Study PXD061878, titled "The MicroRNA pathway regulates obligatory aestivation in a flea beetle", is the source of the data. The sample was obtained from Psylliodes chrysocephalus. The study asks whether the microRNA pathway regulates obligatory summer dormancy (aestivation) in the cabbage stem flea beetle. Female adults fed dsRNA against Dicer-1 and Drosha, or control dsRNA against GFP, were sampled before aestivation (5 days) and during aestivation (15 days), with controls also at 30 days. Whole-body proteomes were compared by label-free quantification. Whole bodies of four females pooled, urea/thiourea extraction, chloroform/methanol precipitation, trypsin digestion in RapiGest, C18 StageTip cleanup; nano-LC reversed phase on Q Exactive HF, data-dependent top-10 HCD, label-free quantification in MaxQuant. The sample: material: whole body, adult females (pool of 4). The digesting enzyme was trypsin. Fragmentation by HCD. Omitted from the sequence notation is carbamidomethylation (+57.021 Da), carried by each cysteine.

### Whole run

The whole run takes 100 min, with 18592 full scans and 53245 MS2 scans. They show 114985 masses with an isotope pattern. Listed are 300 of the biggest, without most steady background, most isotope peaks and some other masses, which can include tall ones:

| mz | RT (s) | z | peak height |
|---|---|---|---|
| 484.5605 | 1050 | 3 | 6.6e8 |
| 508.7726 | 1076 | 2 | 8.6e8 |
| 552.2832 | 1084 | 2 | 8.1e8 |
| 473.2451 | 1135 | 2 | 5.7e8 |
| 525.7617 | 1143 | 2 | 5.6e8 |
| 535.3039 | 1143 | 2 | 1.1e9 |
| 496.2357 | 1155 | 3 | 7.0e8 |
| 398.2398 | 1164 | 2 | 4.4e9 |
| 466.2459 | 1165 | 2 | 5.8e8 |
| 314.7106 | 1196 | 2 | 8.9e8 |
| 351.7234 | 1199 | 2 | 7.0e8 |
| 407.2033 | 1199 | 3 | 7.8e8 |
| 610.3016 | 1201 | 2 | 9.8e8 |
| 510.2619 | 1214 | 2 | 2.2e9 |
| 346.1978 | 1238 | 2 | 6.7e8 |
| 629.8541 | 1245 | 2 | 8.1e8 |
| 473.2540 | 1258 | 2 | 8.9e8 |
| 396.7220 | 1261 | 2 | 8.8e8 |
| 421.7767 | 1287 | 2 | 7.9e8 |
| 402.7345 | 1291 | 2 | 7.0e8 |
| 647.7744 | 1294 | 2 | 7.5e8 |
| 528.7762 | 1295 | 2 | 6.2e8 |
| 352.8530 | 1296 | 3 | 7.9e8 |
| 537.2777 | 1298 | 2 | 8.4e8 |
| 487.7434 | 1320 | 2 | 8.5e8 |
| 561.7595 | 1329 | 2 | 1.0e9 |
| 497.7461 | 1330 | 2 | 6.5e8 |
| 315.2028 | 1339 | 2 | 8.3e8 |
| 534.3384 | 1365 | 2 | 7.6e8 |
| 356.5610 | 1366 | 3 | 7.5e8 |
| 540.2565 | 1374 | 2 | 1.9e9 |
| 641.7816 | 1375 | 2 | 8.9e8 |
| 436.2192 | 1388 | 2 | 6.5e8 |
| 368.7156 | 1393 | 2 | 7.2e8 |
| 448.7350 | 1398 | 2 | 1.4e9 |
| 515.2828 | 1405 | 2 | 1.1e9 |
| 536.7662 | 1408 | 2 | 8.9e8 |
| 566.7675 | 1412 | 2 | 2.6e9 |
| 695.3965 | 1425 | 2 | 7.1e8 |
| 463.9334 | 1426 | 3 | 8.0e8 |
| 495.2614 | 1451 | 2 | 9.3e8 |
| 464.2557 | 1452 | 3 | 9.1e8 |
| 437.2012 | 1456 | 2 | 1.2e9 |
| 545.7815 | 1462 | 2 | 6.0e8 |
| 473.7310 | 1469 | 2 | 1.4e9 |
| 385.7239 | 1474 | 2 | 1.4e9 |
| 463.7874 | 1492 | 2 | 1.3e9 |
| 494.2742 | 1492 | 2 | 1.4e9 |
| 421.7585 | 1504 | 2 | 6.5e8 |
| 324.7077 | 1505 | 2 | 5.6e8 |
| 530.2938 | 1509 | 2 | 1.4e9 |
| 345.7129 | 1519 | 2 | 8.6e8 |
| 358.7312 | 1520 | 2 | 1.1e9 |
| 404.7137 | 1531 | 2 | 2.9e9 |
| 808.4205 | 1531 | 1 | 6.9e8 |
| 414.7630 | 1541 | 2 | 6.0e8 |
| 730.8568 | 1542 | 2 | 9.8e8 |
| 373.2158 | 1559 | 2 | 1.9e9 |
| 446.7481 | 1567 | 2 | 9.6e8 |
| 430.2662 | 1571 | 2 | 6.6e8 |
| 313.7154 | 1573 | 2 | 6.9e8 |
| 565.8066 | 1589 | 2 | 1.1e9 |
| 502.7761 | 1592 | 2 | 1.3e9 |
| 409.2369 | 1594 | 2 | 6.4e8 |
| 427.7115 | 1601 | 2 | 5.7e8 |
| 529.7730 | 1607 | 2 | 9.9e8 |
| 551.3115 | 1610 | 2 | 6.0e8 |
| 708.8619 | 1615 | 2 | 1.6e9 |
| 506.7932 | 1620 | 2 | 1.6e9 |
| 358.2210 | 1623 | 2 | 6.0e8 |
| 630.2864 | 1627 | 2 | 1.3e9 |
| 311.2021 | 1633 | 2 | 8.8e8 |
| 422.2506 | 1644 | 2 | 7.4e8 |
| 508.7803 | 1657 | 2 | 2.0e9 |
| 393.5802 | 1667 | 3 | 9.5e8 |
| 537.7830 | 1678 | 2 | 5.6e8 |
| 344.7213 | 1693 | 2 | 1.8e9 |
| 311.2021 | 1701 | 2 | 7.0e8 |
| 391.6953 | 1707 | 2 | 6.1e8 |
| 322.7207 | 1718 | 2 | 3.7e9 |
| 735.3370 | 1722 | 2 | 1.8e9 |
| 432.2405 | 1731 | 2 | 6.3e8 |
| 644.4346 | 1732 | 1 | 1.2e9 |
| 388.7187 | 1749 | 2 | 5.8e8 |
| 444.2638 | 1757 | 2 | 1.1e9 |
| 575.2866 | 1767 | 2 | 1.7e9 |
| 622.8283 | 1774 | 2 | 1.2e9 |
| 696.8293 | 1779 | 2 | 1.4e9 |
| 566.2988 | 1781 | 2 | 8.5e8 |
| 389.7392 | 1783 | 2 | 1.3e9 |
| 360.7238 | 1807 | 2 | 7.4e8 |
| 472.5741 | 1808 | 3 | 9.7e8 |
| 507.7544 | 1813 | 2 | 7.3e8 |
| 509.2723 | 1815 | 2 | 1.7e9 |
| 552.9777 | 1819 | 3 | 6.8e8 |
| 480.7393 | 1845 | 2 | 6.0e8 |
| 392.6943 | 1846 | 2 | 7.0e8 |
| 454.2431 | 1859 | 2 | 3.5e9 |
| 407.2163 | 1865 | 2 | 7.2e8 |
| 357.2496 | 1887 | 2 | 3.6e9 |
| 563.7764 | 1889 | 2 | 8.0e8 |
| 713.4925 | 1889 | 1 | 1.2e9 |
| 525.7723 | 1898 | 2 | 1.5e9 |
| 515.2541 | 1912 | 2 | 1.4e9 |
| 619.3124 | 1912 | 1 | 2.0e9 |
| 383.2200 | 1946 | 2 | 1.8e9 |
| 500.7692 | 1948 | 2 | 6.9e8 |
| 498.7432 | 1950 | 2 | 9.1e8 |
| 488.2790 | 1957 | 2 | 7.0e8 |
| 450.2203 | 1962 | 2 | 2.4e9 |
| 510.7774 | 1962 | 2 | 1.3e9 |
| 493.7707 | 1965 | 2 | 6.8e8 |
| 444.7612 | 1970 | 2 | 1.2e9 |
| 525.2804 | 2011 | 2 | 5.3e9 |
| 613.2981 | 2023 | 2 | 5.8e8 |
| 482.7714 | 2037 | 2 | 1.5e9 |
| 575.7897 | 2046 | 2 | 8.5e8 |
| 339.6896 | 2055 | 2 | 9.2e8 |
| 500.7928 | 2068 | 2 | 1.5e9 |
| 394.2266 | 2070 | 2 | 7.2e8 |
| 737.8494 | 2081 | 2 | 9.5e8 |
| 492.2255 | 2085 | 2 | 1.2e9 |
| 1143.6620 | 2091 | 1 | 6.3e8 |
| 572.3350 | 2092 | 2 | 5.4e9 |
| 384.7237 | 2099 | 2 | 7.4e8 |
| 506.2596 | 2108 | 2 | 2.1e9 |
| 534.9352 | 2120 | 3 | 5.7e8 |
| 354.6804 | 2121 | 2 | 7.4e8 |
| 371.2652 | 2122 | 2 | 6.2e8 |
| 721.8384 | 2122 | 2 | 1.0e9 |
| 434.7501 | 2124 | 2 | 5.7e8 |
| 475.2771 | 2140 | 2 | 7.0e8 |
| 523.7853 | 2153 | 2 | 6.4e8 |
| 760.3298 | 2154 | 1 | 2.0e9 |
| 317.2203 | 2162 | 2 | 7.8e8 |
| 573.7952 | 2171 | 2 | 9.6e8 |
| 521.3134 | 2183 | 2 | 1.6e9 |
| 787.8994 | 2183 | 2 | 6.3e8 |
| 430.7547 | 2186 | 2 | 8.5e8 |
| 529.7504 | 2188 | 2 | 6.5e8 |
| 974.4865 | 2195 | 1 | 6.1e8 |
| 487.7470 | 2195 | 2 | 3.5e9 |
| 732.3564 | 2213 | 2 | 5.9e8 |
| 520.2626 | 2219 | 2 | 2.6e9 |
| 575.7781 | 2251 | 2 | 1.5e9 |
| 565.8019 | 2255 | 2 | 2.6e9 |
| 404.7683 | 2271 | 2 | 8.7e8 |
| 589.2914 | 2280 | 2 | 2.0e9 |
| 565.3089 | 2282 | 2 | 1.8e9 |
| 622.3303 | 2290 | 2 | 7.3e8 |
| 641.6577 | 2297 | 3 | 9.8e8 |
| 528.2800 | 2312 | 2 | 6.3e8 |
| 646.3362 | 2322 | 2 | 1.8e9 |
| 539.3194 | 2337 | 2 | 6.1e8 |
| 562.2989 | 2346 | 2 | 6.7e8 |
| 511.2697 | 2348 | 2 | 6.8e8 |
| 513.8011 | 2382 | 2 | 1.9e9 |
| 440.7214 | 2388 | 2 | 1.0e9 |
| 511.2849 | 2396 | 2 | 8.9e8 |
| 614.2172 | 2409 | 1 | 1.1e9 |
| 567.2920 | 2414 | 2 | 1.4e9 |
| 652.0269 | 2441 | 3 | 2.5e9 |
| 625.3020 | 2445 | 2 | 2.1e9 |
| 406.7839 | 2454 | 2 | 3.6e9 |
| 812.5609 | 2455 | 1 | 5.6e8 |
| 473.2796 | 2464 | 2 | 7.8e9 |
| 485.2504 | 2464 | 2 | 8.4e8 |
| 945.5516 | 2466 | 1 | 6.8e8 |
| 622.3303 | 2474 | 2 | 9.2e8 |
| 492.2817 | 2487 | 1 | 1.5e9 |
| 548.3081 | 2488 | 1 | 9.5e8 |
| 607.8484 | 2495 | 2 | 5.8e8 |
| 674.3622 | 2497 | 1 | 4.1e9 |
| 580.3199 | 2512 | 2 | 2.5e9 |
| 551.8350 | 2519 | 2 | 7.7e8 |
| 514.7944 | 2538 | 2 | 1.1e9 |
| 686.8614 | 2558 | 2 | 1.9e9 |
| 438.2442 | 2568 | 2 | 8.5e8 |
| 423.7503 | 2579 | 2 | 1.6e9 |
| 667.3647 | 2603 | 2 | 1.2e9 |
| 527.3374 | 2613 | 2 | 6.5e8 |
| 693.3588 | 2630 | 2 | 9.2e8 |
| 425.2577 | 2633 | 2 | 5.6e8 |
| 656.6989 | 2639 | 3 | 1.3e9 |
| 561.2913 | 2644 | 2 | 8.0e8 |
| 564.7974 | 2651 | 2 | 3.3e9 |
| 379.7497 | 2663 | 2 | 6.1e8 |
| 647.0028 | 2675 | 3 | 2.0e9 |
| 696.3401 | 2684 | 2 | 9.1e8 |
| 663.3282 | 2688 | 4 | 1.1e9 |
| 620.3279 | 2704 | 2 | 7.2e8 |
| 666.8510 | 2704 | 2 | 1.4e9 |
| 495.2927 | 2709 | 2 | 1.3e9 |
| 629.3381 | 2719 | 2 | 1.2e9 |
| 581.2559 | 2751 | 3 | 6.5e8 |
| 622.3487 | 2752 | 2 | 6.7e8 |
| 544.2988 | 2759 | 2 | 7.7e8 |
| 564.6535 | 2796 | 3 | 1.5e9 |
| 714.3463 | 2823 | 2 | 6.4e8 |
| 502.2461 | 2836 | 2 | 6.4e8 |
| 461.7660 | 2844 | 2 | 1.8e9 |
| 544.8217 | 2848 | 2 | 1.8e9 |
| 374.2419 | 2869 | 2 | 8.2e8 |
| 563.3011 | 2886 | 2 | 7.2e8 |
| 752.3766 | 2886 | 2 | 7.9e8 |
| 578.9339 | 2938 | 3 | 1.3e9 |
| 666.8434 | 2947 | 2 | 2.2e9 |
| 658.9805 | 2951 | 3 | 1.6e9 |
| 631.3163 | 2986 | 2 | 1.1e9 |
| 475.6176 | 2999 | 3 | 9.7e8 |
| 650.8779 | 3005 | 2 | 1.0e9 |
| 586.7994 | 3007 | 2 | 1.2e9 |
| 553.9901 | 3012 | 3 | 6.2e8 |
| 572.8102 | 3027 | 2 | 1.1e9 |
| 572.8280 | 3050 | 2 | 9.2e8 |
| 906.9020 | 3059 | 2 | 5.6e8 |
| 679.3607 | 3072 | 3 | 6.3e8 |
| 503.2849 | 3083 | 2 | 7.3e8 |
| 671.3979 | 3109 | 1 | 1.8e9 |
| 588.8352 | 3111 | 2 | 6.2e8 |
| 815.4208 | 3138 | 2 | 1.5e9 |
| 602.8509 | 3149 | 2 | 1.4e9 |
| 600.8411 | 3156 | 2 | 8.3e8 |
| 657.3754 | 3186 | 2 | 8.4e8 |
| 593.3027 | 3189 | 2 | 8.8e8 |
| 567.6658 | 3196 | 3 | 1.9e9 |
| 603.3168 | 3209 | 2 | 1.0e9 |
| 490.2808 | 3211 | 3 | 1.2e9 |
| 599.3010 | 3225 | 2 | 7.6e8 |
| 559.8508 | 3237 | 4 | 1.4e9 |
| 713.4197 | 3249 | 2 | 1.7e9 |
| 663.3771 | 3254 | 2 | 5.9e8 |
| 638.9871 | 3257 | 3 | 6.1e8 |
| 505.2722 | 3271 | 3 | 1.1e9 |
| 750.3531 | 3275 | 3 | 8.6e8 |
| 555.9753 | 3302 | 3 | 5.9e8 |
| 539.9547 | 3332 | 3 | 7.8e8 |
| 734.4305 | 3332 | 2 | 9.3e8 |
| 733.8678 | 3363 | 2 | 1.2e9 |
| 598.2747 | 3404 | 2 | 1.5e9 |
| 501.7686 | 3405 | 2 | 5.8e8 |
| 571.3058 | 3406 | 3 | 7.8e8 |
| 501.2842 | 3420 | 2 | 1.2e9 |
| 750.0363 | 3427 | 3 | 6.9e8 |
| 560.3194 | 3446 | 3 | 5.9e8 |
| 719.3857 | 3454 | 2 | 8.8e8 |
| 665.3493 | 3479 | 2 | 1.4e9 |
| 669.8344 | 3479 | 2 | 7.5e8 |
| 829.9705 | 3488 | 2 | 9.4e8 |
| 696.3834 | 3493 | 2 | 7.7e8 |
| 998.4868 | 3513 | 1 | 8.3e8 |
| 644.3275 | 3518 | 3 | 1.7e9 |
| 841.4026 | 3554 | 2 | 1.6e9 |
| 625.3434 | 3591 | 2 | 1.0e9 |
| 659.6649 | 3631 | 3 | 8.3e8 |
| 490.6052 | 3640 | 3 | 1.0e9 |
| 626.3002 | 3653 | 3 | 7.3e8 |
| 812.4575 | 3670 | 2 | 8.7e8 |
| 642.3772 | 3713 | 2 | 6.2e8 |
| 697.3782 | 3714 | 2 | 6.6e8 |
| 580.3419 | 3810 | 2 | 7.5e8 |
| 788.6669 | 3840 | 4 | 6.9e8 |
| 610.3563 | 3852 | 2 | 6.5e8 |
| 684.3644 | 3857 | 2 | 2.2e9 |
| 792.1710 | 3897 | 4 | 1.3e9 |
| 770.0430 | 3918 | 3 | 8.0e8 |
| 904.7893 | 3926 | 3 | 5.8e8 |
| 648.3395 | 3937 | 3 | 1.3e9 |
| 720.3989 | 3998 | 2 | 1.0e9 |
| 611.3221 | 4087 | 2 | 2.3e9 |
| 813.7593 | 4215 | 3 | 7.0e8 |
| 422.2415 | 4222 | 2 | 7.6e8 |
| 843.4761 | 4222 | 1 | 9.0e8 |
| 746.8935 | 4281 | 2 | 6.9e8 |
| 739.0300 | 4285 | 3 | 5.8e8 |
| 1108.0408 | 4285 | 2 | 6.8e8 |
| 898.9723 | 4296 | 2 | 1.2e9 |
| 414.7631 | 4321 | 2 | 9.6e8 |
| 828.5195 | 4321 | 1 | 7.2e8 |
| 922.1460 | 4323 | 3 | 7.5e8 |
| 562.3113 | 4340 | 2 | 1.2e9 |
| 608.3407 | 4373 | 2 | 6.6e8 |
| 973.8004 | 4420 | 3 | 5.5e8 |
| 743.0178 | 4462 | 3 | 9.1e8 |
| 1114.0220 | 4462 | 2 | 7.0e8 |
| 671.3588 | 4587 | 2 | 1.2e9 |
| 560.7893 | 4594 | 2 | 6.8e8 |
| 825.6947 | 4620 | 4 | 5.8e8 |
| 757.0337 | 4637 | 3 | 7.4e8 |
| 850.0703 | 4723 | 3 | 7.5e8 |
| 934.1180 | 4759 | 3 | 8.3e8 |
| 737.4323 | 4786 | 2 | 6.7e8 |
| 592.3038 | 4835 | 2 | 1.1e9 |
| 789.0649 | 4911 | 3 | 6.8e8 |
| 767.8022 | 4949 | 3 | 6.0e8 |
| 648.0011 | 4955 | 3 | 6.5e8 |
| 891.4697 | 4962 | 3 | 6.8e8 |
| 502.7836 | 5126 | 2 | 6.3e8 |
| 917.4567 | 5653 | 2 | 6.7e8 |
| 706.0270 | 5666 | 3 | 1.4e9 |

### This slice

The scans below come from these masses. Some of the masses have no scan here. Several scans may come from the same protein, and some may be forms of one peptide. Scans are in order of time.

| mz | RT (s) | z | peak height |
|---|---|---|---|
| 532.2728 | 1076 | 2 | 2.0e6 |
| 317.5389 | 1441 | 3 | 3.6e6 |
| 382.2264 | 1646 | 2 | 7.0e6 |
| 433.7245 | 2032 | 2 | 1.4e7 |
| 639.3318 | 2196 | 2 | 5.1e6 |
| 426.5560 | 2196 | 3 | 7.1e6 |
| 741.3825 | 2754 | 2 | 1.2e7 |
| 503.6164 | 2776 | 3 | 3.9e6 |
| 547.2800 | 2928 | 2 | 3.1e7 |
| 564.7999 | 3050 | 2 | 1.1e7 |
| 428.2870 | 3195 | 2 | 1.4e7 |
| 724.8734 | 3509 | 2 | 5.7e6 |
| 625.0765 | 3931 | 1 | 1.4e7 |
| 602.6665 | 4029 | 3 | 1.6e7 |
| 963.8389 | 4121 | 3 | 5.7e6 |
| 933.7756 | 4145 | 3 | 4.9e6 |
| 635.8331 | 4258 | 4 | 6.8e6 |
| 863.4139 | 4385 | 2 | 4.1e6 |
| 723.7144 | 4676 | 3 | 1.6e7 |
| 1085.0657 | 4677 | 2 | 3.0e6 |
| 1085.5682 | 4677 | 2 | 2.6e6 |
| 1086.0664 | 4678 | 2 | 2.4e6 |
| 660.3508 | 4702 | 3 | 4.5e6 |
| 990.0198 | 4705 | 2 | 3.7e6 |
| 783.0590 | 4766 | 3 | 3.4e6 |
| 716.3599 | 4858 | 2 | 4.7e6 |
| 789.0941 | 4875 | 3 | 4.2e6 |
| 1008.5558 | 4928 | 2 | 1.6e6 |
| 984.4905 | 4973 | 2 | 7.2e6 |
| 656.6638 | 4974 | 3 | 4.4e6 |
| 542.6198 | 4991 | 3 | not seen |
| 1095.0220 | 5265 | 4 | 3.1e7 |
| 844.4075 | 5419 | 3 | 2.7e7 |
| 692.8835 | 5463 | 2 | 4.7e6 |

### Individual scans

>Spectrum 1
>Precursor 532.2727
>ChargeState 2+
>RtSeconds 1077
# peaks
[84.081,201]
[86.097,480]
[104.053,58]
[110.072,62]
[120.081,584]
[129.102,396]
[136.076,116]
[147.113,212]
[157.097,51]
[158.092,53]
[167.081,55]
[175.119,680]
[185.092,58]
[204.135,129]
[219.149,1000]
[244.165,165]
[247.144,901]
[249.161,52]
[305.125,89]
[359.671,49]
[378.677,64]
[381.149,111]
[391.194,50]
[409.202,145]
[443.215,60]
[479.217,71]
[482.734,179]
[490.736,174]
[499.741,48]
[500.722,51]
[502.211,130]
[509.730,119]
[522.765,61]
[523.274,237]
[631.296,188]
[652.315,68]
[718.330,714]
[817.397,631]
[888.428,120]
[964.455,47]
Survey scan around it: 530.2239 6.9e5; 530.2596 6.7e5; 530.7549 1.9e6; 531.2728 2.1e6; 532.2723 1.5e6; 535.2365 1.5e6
Peak annotations: 175.119: y1, 443.215: y3, 631.296: y5, 718.330: y6, 359.671: y6++, 817.397: y7, 409.202: y7++, 964.455: y8, 482.734: y8++, 247.144: b2, 158.092: y1-NH3, 219.149: a2, 523.274: parent-H2O++, 104.053: imm M, 110.072: imm H, 120.081: imm F
Proposed peptide: VFVSSTMHR (0.99)

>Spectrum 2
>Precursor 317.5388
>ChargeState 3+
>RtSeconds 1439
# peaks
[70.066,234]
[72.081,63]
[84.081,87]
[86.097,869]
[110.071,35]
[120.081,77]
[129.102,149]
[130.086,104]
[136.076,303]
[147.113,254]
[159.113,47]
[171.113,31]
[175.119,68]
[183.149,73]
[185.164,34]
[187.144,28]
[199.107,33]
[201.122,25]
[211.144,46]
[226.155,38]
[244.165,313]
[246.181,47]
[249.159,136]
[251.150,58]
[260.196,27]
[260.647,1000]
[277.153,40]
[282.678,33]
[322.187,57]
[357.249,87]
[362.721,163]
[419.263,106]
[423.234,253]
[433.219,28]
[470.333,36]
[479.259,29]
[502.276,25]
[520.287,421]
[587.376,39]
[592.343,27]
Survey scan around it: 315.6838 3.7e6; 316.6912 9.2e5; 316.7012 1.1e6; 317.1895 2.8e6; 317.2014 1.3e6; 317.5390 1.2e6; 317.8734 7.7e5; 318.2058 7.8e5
Peak annotations: 147.113: y1, 246.181: y2, 587.376: y5, 362.721: y6++, 419.263: y7++, 592.343: b5, 129.102: y1-H2O, 130.086: y1-NH3, 479.259: internal LHEV, 72.081: imm V, 84.081: imm K-NH3, 86.097: imm L/I, 110.071: imm H
Proposed peptide: LLHEVLVK (0.99)

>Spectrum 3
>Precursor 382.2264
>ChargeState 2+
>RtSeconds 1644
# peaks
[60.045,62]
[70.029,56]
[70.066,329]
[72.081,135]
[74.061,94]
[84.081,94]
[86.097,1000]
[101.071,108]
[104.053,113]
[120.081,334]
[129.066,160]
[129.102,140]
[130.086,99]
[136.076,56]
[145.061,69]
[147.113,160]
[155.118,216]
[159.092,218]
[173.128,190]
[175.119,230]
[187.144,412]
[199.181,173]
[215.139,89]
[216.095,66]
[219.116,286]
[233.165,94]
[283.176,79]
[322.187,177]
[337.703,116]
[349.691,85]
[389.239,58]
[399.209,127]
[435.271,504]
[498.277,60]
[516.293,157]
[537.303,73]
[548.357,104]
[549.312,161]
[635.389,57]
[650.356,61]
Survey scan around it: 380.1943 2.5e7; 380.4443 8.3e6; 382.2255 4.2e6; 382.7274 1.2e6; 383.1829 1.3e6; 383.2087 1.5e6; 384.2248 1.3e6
Peak annotations: 175.119: y1, 322.187: y2, 435.271: y3, 548.357: y4, 635.389: y5, 129.066: b2, 216.095: b3, 337.703: y6-H2O++, 101.071: a2, 145.061: internal GS, 60.045: imm S, 86.097: imm L/I, 120.081: imm F
Proposed peptide: AGSIIFR (0.98)

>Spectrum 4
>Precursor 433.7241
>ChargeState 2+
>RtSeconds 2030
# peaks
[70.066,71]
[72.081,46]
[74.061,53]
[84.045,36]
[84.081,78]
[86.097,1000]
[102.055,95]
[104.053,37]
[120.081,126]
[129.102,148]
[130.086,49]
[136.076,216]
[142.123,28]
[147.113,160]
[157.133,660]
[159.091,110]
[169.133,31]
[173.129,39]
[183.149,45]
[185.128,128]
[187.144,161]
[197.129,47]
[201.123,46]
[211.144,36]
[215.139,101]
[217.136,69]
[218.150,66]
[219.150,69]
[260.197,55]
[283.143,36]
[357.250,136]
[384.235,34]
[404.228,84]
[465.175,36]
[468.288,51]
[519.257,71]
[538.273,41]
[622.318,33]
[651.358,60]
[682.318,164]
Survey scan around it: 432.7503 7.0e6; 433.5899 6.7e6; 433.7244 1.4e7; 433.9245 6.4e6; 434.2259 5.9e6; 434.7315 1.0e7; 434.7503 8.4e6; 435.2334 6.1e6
Peak annotations: 147.113: y1, 218.150: y2, 404.228: y3, 519.257: y4, 682.318: y5, 185.128: b2, 129.102: y1-H2O, 130.086: y1-NH3, 201.123: y2-NH3, 157.133: a2, 465.175: internal YDW, 84.081: imm K-NH3, 86.097: imm L/I, 136.076: imm Y, 159.091: imm W
Proposed peptide: ALYDWAK (0.99)

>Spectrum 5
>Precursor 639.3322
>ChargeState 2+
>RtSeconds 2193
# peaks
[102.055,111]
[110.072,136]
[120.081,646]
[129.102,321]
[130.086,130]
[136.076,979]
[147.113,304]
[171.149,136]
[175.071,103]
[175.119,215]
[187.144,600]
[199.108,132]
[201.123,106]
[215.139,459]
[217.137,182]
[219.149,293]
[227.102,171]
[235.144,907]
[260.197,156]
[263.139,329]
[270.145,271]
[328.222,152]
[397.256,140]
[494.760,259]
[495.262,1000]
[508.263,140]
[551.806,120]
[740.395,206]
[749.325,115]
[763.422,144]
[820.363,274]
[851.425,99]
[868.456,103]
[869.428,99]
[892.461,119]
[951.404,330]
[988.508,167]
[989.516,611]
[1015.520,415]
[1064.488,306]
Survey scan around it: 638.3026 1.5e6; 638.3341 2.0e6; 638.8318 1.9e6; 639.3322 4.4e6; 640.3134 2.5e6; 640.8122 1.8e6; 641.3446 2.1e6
Peak annotations: 147.113: y1, 260.197: y2, 397.256: y3, 740.395: y6, 868.456: y7, 1015.520: y8, 508.263: y8++, 263.139: b2, 129.102: y1-H2O, 130.086: y1-NH3, 851.425: y7-NH3, 235.144: a2, 110.072: imm H, 120.081: imm F, 136.076: imm Y
Proposed peptide: YVFQDIDHLK (0.99)

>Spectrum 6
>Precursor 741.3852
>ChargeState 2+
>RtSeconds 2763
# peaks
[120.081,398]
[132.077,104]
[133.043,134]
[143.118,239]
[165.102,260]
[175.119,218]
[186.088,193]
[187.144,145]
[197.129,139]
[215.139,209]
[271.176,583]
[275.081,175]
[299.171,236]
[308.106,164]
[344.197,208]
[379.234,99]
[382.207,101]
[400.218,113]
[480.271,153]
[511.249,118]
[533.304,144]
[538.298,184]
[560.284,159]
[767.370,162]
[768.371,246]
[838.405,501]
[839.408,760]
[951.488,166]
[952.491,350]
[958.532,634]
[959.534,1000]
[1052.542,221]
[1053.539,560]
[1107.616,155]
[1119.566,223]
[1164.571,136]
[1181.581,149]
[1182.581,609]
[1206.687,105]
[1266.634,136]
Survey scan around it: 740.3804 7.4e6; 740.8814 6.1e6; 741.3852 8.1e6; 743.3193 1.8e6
Peak annotations: 175.119: y1, 1107.616: y9, 1206.687: y10, 275.081: b2, 271.176: y2-NH3, 133.043: imm C(cam)
Proposed peptide: NCVNYQTISLLR as its M+1 isotope (0.45)

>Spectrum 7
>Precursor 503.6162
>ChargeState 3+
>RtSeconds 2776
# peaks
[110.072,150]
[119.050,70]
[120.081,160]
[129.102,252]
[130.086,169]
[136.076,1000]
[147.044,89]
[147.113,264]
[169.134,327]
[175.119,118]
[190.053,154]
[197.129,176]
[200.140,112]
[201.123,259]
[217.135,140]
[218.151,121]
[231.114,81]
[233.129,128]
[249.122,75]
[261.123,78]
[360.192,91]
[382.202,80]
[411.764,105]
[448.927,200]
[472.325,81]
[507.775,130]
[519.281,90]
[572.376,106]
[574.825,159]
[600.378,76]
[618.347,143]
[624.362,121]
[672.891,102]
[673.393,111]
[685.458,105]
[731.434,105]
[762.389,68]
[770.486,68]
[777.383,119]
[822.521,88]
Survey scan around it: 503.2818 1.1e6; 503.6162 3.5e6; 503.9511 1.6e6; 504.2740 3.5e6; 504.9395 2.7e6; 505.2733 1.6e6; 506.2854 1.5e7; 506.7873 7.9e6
Peak annotations: 147.113: y1, 218.151: y2, 572.376: y5, 685.458: y6, 822.521: y7, 411.764: y7++, 574.825: y9++, 624.362: y10++, 672.891: y11++, 448.927: y11+++, 261.123: b2, 360.192: b3, 129.102: y1-H2O, 130.086: y1-NH3, 200.140: y2-H2O, 201.123: y2-NH3, 233.129: a2, 169.134: internal PV-CO, 197.129: internal PV, 110.072: imm H, 136.076: imm Y, 673.393: y11++ 13C
Proposed peptide: YPVYYHLIQIAK as its M+1 isotope (0.99)

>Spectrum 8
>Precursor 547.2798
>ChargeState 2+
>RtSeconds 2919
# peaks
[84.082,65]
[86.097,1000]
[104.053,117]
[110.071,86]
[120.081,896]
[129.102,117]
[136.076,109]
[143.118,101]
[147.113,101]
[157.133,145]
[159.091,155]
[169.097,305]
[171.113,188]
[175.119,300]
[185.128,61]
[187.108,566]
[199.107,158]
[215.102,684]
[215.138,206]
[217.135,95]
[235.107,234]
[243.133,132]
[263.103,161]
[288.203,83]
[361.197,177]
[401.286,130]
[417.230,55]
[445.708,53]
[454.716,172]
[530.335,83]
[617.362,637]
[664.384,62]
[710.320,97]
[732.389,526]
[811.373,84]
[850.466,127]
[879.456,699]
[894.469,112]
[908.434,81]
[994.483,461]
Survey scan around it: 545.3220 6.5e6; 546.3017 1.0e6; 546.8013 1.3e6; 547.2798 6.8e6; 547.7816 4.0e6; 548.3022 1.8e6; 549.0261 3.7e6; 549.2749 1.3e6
Peak annotations: 175.119: y1, 288.203: y2, 401.286: y3, 530.335: y4, 617.362: y5, 732.389: y6, 879.456: y7, 994.483: y8, 215.102: b2, 187.108: a2, 215.138: internal EL-CO, 235.107: internal DF-CO, 243.133: internal EL, 263.103: internal DF, 86.097: imm L/I, 120.081: imm F
Proposed peptide: VDFDSELLR (0.99)

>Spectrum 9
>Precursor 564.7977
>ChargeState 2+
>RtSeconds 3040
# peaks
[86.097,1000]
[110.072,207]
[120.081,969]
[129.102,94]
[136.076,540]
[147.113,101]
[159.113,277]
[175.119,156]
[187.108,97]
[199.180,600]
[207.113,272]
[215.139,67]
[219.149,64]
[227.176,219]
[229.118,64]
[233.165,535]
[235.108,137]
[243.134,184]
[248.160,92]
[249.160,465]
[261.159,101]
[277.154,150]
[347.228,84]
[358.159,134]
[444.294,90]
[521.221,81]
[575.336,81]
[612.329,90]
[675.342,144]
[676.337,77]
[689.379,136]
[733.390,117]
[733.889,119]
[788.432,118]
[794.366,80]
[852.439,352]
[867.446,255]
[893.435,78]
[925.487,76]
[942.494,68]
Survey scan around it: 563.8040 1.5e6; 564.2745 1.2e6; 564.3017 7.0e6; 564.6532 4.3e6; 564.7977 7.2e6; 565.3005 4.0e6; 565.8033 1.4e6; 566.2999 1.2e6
Peak annotations: 147.113: y1, 942.494: y8, 187.108: b2, 129.102: y1-H2O, 159.113: a2, 86.097: imm L/I, 120.081: imm F
Proposed peptide: SVEAFTSFIK (0.35)

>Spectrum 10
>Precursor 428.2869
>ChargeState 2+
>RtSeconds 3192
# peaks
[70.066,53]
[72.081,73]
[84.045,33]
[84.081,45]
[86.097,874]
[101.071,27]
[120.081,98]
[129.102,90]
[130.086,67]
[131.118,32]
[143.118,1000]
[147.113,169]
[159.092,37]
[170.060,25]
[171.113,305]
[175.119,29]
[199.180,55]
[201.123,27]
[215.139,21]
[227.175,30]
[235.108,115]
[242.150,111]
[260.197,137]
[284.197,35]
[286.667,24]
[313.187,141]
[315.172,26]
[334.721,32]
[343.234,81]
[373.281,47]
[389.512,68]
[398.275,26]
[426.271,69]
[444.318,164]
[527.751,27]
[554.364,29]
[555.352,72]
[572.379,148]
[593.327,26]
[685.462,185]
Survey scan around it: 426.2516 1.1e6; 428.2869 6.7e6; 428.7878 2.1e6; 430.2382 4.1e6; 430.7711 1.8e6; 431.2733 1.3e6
Peak annotations: 147.113: y1, 260.197: y2, 373.281: y3, 444.318: y4, 572.379: y5, 685.462: y6, 343.234: y6++, 171.113: b1, 284.197: b2, 242.150: b4++, 129.102: y1-H2O, 130.086: y1-NH3, 555.352: y5-NH3, 334.721: y6-NH3++, 143.118: a1, 199.180: internal LL-CO, 227.175: internal LL, 313.187: internal IQA, 426.271: internal IQAL, 84.045: imm Q-NH3, 84.081: imm K-NH3, 86.097: imm L/I, 101.071: imm Q
Proposed peptide: (+42.01)-KIQALLK (0.98)

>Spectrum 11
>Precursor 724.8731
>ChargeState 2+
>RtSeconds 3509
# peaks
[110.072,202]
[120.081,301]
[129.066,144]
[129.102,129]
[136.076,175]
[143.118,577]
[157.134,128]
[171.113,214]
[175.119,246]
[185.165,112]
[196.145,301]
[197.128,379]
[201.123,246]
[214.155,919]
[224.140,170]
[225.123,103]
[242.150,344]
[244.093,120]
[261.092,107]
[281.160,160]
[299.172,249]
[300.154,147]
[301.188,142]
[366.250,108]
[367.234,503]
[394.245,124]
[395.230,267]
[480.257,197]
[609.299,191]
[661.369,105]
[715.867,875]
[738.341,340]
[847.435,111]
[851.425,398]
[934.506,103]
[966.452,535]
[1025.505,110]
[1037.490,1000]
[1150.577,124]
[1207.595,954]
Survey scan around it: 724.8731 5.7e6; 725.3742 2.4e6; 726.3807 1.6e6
Peak annotations: 175.119: y1, 480.257: y4, 609.299: y5, 738.341: y6, 851.425: y7, 966.452: y8, 1037.490: y9, 1150.577: y10, 1207.595: y11, 242.150: b2, 299.172: b3, 224.140: b2-H2O, 225.123: b2-NH3, 281.160: b3-H2O, 394.245: b4-H2O, 395.230: b4-NH3, 214.155: a2, 715.867: parent-H2O++, 143.118: internal IG-CO, 171.113: internal IG, 300.154: internal IAD, 120.081: imm F
Proposed peptide: QIGIADIEESAFR (0.99)

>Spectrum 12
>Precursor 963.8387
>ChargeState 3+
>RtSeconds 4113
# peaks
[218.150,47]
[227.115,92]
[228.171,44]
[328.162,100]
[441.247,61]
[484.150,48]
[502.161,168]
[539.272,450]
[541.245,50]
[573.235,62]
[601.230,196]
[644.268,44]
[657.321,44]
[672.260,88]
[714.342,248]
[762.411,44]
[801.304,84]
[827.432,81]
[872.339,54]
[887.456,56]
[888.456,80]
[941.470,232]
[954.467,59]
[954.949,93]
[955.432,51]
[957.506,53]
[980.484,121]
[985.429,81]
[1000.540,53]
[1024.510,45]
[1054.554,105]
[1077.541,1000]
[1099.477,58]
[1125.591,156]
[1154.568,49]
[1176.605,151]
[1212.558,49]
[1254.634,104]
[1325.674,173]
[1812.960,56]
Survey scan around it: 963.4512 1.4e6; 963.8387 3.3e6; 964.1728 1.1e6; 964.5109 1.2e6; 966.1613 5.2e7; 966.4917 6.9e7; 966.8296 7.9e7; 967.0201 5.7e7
Peak annotations: 541.245: y4, 980.484: y8, 1077.541: y9, 539.272: y9++, 1176.605: y10, 228.171: b2, 1812.960: b16, 1054.554: b19++
Proposed peptide: VKPSIIQINLSTCCVVPPTLQSFCK (0.90)

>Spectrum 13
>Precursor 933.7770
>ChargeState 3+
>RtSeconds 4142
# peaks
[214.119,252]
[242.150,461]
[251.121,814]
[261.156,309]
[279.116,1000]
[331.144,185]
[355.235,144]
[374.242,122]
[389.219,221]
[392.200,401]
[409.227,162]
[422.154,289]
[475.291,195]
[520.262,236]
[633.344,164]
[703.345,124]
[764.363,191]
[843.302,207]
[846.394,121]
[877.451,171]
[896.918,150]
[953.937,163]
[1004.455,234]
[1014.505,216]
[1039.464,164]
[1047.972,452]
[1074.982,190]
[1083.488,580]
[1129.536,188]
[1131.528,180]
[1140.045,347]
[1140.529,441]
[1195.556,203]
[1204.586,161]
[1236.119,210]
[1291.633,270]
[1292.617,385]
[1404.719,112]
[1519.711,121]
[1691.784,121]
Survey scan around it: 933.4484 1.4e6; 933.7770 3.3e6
Peak annotations: none made
Proposed peptide: none found

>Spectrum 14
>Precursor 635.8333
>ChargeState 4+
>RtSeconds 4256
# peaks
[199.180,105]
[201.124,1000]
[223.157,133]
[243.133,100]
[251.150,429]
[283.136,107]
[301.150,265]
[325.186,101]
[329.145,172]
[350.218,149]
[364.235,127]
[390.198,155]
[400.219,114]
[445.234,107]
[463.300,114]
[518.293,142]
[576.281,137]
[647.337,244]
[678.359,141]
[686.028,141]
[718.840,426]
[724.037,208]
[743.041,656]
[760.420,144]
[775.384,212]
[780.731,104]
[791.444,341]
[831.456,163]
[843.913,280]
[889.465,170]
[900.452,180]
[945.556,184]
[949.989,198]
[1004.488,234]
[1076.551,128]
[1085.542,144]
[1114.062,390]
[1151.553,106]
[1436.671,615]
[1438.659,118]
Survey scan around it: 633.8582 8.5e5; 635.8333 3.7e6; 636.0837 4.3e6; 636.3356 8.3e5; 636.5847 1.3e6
Peak annotations: 390.198: y3, 518.293: y4, 647.337: y5, 760.420: y6, 889.465: y7, 445.234: y7++, 1004.488: y8, 1151.553: y9, 576.281: y9++, 1436.671: y12, 718.840: y12++, 775.384: y13++, 843.913: y14++, 900.452: y15++, 949.989: y16++, 1085.542: y19++, 724.037: y19+++, 1114.062: y20++, 743.041: y20+++, 780.731: y21+++, 201.124: b2, 1076.551: y19-H2O++, 223.157: internal IH-CO, 243.133: internal EI, 251.150: internal IH, 329.145: internal GN(+0.98)GV, 350.218: internal VIH, 364.235: internal IHL, 463.300: internal VIHL
Proposed peptide: SIIGN(+0.98)GVVIHLPGMFDEIEKNEK (0.95)

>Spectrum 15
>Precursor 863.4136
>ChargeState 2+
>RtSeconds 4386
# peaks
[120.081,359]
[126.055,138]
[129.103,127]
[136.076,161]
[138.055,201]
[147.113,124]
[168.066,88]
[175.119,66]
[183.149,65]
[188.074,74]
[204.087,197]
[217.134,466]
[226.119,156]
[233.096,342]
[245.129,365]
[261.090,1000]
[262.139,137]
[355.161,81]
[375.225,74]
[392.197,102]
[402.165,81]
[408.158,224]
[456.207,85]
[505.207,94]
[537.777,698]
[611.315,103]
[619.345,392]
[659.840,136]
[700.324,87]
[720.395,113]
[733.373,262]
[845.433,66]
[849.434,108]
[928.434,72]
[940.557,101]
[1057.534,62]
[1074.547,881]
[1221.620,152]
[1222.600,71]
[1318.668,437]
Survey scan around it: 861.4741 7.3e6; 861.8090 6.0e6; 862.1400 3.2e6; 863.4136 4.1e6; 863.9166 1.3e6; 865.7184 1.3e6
Peak annotations: 147.113: y1, 262.139: y2, 375.225: y3, 619.345: y5, 720.395: y6, 849.434: y7, 1074.547: y9, 537.777: y9++, 1221.620: y10, 611.315: y10++, 1318.668: y11, 659.840: y11++, 733.373: y12++, 261.090: b2, 408.158: b3, 505.207: b4, 129.103: y1-H2O, 233.096: a2, 217.134: internal FP-CO, 226.119: internal PQ, 245.129: internal FP, 355.161: internal PQE, 392.197: internal FPF, 456.207: internal PQET, 120.081: imm F
Proposed peptide: MEFPFPQETPFIDK (0.99)

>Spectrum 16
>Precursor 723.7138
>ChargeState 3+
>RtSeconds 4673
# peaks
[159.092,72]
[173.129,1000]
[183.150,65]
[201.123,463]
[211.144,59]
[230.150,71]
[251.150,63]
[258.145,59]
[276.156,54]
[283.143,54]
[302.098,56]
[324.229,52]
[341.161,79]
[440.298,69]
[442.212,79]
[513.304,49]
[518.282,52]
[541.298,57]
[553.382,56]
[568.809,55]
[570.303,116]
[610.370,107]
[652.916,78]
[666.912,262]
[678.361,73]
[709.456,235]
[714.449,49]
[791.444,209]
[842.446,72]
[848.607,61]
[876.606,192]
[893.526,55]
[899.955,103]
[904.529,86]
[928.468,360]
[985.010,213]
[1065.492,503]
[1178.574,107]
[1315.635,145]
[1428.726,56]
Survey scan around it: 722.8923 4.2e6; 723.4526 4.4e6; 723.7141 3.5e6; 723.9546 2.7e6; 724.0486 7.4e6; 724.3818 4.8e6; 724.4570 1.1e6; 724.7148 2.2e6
Relative to scan 14, this peptide measures about 371.18 Da lighter. Shared peaks include scan 14's b2. Shifted by that mass, divided by the ion's charge: that scan's y5 to 276.156 (y2 here), y7 to 518.282 (y4 here), y12 to 1065.492 (y9 here), y19++ to 899.955 (y16++ here), y20++ to 928.468 (y17++ here).
Peak annotations: 276.156: y2, 518.282: y4, 1065.492: y9, 1178.574: y10, 1315.635: y11, 1428.726: y12, 842.446: y15++, 899.955: y16++, 928.468: y17++, 985.010: y18++, 201.123: b2, 258.145: y2-H2O, 173.129: a2, 183.150: internal LP-CO, 211.144: internal LP, 251.150: internal IH
Proposed peptide: SIIGN(+0.98)GVVIHLPGMFDEIEK (0.98)

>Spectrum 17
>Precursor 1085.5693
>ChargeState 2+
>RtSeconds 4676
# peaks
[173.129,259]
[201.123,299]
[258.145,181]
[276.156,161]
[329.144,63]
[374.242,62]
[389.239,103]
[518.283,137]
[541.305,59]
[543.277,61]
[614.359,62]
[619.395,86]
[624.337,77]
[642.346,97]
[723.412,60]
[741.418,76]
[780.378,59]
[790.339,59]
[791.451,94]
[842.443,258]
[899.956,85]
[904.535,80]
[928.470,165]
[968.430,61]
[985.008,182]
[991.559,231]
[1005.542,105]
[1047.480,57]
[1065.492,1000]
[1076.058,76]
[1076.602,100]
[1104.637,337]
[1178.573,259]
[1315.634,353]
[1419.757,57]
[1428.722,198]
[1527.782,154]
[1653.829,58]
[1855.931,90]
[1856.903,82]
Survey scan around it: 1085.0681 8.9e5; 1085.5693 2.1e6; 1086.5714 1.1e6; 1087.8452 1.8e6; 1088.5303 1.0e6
Peak annotations: 276.156: y2, 389.239: y3, 518.283: y4, 780.378: y6, 968.430: y8, 1065.492: y9, 1178.573: y10, 1315.634: y11, 1428.722: y12, 1527.782: y13, 842.443: y15++, 899.956: y16++, 1855.931: y17, 928.470: y17++, 985.008: y18++, 201.123: b2, 543.277: b6, 642.346: b7, 741.418: b8, 991.559: b10, 1104.637: b11, 258.145: y2-H2O, 1047.480: y9-H2O, 624.337: b7-H2O, 723.412: b8-H2O, 173.129: a2, 1076.058: parent-H2O++, 329.144: internal GN(+0.98)GV
Proposed peptide: SIIGN(+0.98)GVVIHLPGMFDEIEK as its M+1 isotope (0.90)

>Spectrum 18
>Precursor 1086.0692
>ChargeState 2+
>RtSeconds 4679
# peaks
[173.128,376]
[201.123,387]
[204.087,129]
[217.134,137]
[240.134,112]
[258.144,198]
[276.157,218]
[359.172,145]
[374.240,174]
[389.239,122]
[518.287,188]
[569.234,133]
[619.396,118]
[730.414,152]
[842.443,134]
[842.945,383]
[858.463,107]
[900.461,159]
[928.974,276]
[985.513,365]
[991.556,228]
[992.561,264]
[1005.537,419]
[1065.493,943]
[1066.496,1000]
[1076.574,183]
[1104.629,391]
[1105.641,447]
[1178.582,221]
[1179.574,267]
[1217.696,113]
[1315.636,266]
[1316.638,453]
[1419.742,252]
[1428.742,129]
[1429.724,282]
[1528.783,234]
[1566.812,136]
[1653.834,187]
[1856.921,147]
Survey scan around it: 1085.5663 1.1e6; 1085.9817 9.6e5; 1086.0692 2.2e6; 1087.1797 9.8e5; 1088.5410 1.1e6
Peak annotations: 276.157: y2, 389.239: y3, 518.287: y4, 1065.493: y9, 1178.582: y10, 1315.636: y11, 842.443: y15++, 201.123: b2, 991.556: b10, 1104.629: b11, 258.144: y2-H2O, 173.128: a2, 842.945: y15++ 13C, 992.561: b10 13C, 1066.496: y9 13C, 1105.641: b11 13C, 1316.638: y11 13C
Proposed peptide: SIIGN(+0.98)GVVIHLPGMFDEIEK as its M+2 isotope (0.90)

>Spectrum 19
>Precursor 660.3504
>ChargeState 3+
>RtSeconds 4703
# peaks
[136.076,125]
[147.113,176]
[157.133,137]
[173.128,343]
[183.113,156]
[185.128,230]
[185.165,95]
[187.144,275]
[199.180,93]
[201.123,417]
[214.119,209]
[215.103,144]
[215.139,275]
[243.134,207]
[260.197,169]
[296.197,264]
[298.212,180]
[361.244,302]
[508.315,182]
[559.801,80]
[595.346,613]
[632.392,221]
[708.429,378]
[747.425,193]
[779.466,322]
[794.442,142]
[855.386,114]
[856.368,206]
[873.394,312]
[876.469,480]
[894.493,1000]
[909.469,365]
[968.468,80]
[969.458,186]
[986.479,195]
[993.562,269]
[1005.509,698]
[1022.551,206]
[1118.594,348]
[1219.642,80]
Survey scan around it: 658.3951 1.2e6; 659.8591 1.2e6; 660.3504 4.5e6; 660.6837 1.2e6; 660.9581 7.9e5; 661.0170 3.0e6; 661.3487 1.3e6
Peak annotations: 147.113: y1, 260.197: y2, 361.244: y3, 508.315: y4, 595.346: y5, 708.429: y6, 779.466: y7, 894.493: y8, 993.562: y9, 214.119: b2, 873.394: b8, 986.479: b9, 855.386: b8-H2O, 856.368: b8-NH3, 968.468: b9-H2O, 969.458: b9-NH3, 157.133: internal AI-CO, 185.128: internal AI, 187.144: internal TL-CO, 215.103: internal VD, 215.139: internal TL, 243.134: internal EL
Proposed peptide: VNLNTSDELVDAISFTLK (0.99)
Another precursor seems to contribute: VTIEEDGTITIK [z=2] - 201.123: b2, 747.425: y7, 876.469: y8, 1005.509: y9, 1118.594: y10, 1219.642: y11

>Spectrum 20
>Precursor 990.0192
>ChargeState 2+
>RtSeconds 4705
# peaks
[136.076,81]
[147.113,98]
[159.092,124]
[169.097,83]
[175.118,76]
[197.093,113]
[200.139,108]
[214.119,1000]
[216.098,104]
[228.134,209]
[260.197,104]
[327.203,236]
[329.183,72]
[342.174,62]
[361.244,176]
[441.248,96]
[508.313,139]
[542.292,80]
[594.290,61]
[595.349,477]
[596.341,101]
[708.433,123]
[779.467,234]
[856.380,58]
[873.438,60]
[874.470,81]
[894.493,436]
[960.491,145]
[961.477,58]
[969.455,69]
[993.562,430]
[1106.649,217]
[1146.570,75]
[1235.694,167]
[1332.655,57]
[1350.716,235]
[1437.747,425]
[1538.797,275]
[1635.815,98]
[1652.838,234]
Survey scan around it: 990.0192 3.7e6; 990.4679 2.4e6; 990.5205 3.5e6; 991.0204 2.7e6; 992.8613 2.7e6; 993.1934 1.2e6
Same neutral mass as scan 19, at another charge and at about the same time. Recurring here: that scan's y2, y3, y4, y5, y6, y7, y8 and y9.
Peak annotations: 147.113: y1, 260.197: y2, 361.244: y3, 508.313: y4, 595.349: y5, 708.433: y6, 779.467: y7, 894.493: y8, 993.562: y9, 1106.649: y10, 1235.694: y11, 1350.716: y12, 1437.747: y13, 1538.797: y14, 1652.838: y15, 214.119: b2, 327.203: b3, 441.248: b4, 542.292: b5, 1635.815: y15-NH3, 197.093: b2-NH3, 969.455: b9-NH3, 200.139: internal NL-CO, 216.098: internal NT, 228.134: internal NL, 329.183: internal LNT, 342.174: internal NLN
Proposed peptide: VNLNTSDELVDAISFTLK (0.99)

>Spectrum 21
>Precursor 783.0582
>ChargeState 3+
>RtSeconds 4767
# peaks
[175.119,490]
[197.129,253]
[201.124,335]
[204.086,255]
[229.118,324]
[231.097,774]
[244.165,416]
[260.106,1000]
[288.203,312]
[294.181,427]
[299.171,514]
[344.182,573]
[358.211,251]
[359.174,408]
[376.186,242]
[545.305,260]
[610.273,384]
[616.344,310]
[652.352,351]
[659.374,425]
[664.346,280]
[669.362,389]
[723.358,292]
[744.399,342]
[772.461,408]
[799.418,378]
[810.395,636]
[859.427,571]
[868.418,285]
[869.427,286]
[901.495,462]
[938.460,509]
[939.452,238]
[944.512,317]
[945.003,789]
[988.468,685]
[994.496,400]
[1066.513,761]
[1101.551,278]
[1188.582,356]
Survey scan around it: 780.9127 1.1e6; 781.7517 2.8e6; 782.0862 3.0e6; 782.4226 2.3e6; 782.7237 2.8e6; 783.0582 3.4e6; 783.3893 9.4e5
Peak annotations: 175.119: y1, 288.203: y2, 545.305: y4, 616.344: y5, 744.399: y6, 859.427: y7, 988.468: y8, 1101.551: y9, 1188.582: y10, 994.496: y17++, 260.106: b2, 359.174: b3, 652.352: b6, 799.418: b7, 294.181: internal VPP, 376.186: internal FID, 669.362: internal PPVFID
Proposed peptide: MQVPPVFIDMSLEDQAQELR as its M+1 isotope (0.99)

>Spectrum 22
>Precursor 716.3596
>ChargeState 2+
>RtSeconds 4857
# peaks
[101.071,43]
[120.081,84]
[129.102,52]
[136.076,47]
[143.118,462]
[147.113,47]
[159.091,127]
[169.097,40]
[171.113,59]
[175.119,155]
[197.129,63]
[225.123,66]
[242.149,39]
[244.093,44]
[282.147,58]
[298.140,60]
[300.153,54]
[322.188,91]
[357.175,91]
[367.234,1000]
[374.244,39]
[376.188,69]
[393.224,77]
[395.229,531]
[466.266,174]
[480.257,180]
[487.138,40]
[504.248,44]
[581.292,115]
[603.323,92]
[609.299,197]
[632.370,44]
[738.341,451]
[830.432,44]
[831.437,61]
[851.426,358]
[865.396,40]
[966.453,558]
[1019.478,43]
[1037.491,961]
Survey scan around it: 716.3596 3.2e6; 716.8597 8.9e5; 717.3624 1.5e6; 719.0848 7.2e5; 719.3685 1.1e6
Relative to scan 11, this peptide measures about 17.03 Da lighter. Shared peaks include that scan's y1, y4, y5, y6, y7, y8 and y9. Moved by the same mass: scan 11's b2 to 225.123, b3 to 282.147.
Peak annotations: 175.119: y1, 322.188: y2, 393.224: y3, 480.257: y4, 609.299: y5, 738.341: y6, 851.426: y7, 966.453: y8, 1037.491: y9, 225.123: b2, 282.147: b3, 395.229: b4, 466.266: b5, 581.292: b6, 1019.478: y9-H2O, 197.129: a2, 367.234: a4, 143.118: internal IG-CO, 171.113: internal IG, 242.149: internal GIA, 300.153: internal IAD, 357.175: internal GIAD, 101.071: imm Q, 120.081: imm F
Proposed peptide: (-17.03)-QIGIADIEESAFR (0.99)

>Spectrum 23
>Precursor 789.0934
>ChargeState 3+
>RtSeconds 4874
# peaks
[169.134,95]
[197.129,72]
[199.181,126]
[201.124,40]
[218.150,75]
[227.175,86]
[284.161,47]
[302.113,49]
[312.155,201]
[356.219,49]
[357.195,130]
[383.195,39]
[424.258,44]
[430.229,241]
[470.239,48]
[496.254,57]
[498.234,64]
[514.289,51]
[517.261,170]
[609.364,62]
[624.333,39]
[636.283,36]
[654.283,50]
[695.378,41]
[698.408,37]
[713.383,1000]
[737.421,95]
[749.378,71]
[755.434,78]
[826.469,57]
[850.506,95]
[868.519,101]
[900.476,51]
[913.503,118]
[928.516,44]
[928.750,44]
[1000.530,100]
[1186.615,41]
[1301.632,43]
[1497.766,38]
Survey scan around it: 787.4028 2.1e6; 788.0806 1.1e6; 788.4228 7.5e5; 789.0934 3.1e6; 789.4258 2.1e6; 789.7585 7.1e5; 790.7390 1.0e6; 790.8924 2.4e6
Peak annotations: 218.150: y2, 430.229: y4, 517.261: y5, 713.383: y7, 357.195: y7++, 826.469: y8, 913.503: y9, 1000.530: y10, 1186.615: y11, 1301.632: y12, 1497.766: y14, 749.378: y14++, 227.175: b2, 356.219: b3, 514.289: b5, 698.408: b7, 755.434: b8, 868.519: b9, 201.124: y2-NH3, 695.378: y7-H2O, 609.364: b6-H2O, 737.421: b8-H2O, 850.506: b9-H2O, 199.181: a2, 169.134: internal PV-CO, 197.129: internal PV, 284.161: internal PVS, 302.113: internal DW, 312.155: internal PVD, 498.234: internal PVDW
Proposed peptide: LIEASIAGLPVDWSSIPVSPDAK (0.99)

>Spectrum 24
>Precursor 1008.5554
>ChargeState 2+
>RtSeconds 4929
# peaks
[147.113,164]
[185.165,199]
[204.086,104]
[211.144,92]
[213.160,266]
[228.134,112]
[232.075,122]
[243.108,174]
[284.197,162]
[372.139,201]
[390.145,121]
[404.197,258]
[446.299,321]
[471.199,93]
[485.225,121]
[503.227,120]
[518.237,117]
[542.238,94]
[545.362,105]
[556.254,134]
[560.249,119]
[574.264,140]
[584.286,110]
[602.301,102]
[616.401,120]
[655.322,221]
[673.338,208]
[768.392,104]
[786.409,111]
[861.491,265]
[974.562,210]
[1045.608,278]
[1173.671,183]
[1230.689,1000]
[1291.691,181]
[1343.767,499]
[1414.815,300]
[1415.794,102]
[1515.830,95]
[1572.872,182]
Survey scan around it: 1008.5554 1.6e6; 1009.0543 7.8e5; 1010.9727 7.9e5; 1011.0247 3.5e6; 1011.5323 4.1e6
Peak annotations: 147.113: y1, 446.299: y4, 545.362: y5, 616.401: y6, 861.491: y8, 974.562: y9, 1045.608: y10, 1173.671: y11, 1230.689: y12, 1343.767: y13, 1414.815: y14, 1515.830: y15, 1572.872: y16, 213.160: b2, 284.197: b3, 602.301: b6, 673.338: b7, 786.409: b8, 584.286: b6-H2O, 655.322: b7-H2O, 768.392: b8-H2O, 185.165: a2, 228.134: internal IN, 232.075: internal AC, 390.145: internal ACGT
Proposed peptide: IVACGTALGQAINMAVSLVK (0.99)

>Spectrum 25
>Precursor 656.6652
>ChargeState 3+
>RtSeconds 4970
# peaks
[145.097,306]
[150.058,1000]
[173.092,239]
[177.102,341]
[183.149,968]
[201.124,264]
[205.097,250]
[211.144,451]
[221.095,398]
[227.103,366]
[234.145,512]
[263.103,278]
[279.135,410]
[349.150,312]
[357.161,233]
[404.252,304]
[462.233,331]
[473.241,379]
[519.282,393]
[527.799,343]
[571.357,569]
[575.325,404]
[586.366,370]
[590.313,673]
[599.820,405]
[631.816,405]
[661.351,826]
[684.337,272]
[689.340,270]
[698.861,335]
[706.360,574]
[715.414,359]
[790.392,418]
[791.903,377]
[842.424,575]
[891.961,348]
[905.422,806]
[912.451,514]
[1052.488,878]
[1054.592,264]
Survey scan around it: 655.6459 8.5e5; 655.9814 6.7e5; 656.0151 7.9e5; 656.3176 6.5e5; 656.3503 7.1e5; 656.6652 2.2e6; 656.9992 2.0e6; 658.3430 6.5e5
Peak annotations: 234.145: y2, 404.252: y4, 519.282: y5, 590.313: y6, 661.351: y7, 790.392: y8, 905.422: y9, 1052.488: y10, 631.816: y12++, 349.150: b3, 462.233: b4, 575.325: b5, 706.360: b6, 689.340: b6-NH3, 183.149: internal PI-CO, 211.144: internal PI, 263.103: internal FD, 473.241: internal PIFD
Proposed peptide: FSNLLMPIFDEAADAVSK (0.99)
Another precursor seems to contribute: LDPMQVEVPEIEALLNR [z=3] - 586.366: y5, 684.337: b6, 912.451: b8, 1054.592: y9

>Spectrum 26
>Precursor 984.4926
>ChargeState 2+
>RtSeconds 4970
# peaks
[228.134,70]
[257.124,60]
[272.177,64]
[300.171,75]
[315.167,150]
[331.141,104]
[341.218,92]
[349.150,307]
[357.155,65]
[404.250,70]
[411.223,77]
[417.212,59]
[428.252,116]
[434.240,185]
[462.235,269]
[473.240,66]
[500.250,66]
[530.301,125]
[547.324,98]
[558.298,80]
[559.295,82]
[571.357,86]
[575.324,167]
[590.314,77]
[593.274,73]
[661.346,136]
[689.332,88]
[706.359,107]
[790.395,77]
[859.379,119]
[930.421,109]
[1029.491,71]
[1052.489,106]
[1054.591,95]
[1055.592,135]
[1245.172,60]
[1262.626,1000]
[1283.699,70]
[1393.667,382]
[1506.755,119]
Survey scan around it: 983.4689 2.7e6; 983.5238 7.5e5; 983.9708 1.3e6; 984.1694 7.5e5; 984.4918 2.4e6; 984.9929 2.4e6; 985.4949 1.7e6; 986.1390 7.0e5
The same neutral mass as scan 25, in a different charge state and at about the same time. Recurring here: scan 25's b4, b5, b6, y4, y6, y7, y8 and y10.
Peak annotations: 404.250: y4, 590.314: y6, 661.346: y7, 790.395: y8, 1052.489: y10, 1262.626: y12, 1393.667: y13, 1506.755: y14, 349.150: b3, 462.235: b4, 575.324: b5, 706.359: b6, 331.141: b3-H2O, 558.298: b5-NH3, 689.332: b6-NH3, 434.240: a4, 547.324: a5, 228.134: internal NL, 315.167: internal SNL, 341.218: internal NLL, 428.252: internal SNLL, 473.240: internal PIFD
Proposed peptide: FSNLLMPIFDEAADAVSK (0.99)

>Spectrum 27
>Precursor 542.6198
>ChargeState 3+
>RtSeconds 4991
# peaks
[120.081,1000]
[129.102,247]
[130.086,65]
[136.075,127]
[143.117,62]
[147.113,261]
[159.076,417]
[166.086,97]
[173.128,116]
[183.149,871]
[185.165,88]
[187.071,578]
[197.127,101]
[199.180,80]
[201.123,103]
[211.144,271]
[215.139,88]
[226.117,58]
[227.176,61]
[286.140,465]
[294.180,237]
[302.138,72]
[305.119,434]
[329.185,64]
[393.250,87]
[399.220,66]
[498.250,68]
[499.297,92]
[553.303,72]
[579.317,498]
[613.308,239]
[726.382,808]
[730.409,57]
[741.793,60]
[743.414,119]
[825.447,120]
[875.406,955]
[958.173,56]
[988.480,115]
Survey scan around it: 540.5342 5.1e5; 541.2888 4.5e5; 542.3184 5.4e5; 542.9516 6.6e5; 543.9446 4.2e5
Peak annotations: 147.113: y1, 294.180: y2, 393.250: y3, 197.127: y3++, 579.317: y5, 726.382: y6, 825.447: y7, 187.071: b2, 286.140: b3, 399.220: b4, 129.102: y1-H2O, 130.086: y1-NH3, 553.303: b6-H2O, 159.076: a2, 173.128: internal TV-CO, 201.123: internal TV, 215.139: internal IT, 120.081: imm F
Proposed peptide: DAVITAETVFGEVFK (0.99)

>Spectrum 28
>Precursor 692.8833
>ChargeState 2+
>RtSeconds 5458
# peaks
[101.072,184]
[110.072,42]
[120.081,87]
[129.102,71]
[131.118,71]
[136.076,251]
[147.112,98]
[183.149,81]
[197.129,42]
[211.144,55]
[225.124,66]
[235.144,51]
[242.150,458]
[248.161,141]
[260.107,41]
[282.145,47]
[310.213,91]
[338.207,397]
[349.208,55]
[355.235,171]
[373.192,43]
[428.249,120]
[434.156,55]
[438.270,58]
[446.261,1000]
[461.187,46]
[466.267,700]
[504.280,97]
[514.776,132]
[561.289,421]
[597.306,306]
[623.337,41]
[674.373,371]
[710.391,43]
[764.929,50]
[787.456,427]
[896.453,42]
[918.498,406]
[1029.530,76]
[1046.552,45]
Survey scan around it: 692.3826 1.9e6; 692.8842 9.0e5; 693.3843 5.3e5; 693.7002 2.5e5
Peak annotations: none made
Proposed peptide: no peptide assigned

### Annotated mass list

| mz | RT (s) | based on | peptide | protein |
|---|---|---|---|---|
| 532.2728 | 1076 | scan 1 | VFVSSTMHR | Eukaryotic translation initiation factor 3 subunit M (A0A9P0DCH6) |
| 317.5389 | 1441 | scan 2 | LLHEVLVK | Eukaryotic translation initiation factor 3 subunit M (A0A9P0DCH6) |
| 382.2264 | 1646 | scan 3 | AGSIIFR | Glucosidase II subunit alpha (A0A9P0D693) |
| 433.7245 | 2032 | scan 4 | ALYDWAK | GCS light chain (A0A9P0D6B0) |
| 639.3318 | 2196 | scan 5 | YVFQDIDHLK | Eukaryotic translation initiation factor 3 subunit M (A0A9P0DCH6) |
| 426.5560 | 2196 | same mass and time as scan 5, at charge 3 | YVFQDIDHLK | Eukaryotic translation initiation factor 3 subunit M (A0A9P0DCH6) |
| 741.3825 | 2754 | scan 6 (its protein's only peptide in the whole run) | NCVNYQTISLLR as its M+1 isotope (only a guess) | Enoyl-CoA hydratase (A0A9P0GHD0), if the peptide is right (rests on one peptide) |
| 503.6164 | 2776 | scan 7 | YPVYYHLIQIAK as its M+1 isotope | Eukaryotic translation initiation factor 3 subunit M (A0A9P0DCH6) |
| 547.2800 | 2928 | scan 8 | VDFDSELLR | Adenylosuccinate synthetase (A0A9P0CX26) |
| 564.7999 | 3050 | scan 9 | SVEAFTSFIK (only a guess) | Thioredoxin domain-containing protein (A0A9P0CIT8), if the peptide is right |
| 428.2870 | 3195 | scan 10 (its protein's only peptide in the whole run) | (+42.01)-KIQALLK | Phospholipase A2 (A0A9P0D1U7) (rests on one peptide) |
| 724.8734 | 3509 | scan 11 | QIGIADIEESAFR | GCS light chain (A0A9P0D6B0) |
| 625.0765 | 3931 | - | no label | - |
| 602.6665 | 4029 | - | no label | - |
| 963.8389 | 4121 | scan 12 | VKPSIIQINLSTCCVVPPTLQSFCK | GCS light chain (A0A9P0D6B0) |
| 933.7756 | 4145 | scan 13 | no label | - |
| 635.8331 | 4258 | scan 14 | SIIGN(+0.98)GVVIHLPGMFDEIEKNEK | Adenylosuccinate synthetase (A0A9P0CX26) |
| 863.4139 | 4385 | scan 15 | MEFPFPQETPFIDK | C2 domain-containing protein (A0A9P0CTH3) |
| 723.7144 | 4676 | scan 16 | SIIGN(+0.98)GVVIHLPGMFDEIEK | Adenylosuccinate synthetase (A0A9P0CX26) |
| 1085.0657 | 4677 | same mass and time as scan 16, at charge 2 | SIIGN(+0.98)GVVIHLPGMFDEIEK | Adenylosuccinate synthetase (A0A9P0CX26) |
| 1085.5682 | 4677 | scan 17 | SIIGN(+0.98)GVVIHLPGMFDEIEK as its M+1 isotope | Adenylosuccinate synthetase (A0A9P0CX26) |
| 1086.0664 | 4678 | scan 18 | SIIGN(+0.98)GVVIHLPGMFDEIEK as its M+2 isotope | Adenylosuccinate synthetase (A0A9P0CX26) |
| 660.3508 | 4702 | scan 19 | VNLNTSDELVDAISFTLK | GCS light chain (A0A9P0D6B0) |
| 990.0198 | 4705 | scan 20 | VNLNTSDELVDAISFTLK | GCS light chain (A0A9P0D6B0) |
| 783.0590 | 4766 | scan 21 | MQVPPVFIDMSLEDQAQELR as its M+1 isotope | Eukaryotic translation initiation factor 3 subunit M (A0A9P0DCH6) |
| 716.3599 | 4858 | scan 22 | (-17.03)-QIGIADIEESAFR | GCS light chain (A0A9P0D6B0) |
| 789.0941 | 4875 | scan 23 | LIEASIAGLPVDWSSIPVSPDAK | C2 domain-containing protein (A0A9P0CTH3) |
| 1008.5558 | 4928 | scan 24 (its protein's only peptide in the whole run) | IVACGTALGQAINMAVSLVK | Enoyl-CoA hydratase (A0A9P0GHD0) (rests on one peptide) |
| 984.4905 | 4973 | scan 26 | FSNLLMPIFDEAADAVSK | Thioredoxin domain-containing protein (A0A9P0CIT8) |
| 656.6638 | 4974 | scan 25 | FSNLLMPIFDEAADAVSK | Thioredoxin domain-containing protein (A0A9P0CIT8) |
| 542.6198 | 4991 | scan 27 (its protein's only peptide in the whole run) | DAVITAETVFGEVFK | Group XIIA secretory phospholipase A2 (A0A9P0CTU9) (rests on one peptide) |
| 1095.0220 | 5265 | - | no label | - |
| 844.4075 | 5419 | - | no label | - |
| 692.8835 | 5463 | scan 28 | no label | - |

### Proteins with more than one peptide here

- Scans 1, 2, 5, 7 and 21: 5 peptides of Eukaryotic translation initiation factor 3 subunit M (PSYICH_LOCUS14216, A0A9P0DCH6). These scans cover residues 1-20, 123-134, 141-150, 169-176 and 334-342 of its 384 residues.
- Scans 4, 11, 12, 19, 20 and 22: 4 peptides of GCS light chain (PSYICH_LOCUS11870, A0A9P0D6B0). These scans cover residues 33-50 and 156-200 of its 259 residues.
- Scans 8, 14, 16, 17 and 18: 3 peptides of Adenylosuccinate synthetase (PSYICH_LOCUS11060, A0A9P0CX26). These scans cover residues 88-110 and 203-211 of its 448 residues.
- Scans 15 and 23: 2 peptides of C2 domain-containing protein (PSYICH_LOCUS9511, A0A9P0CTH3). These scans cover residues 504-526 and 653-666 of its 802 residues.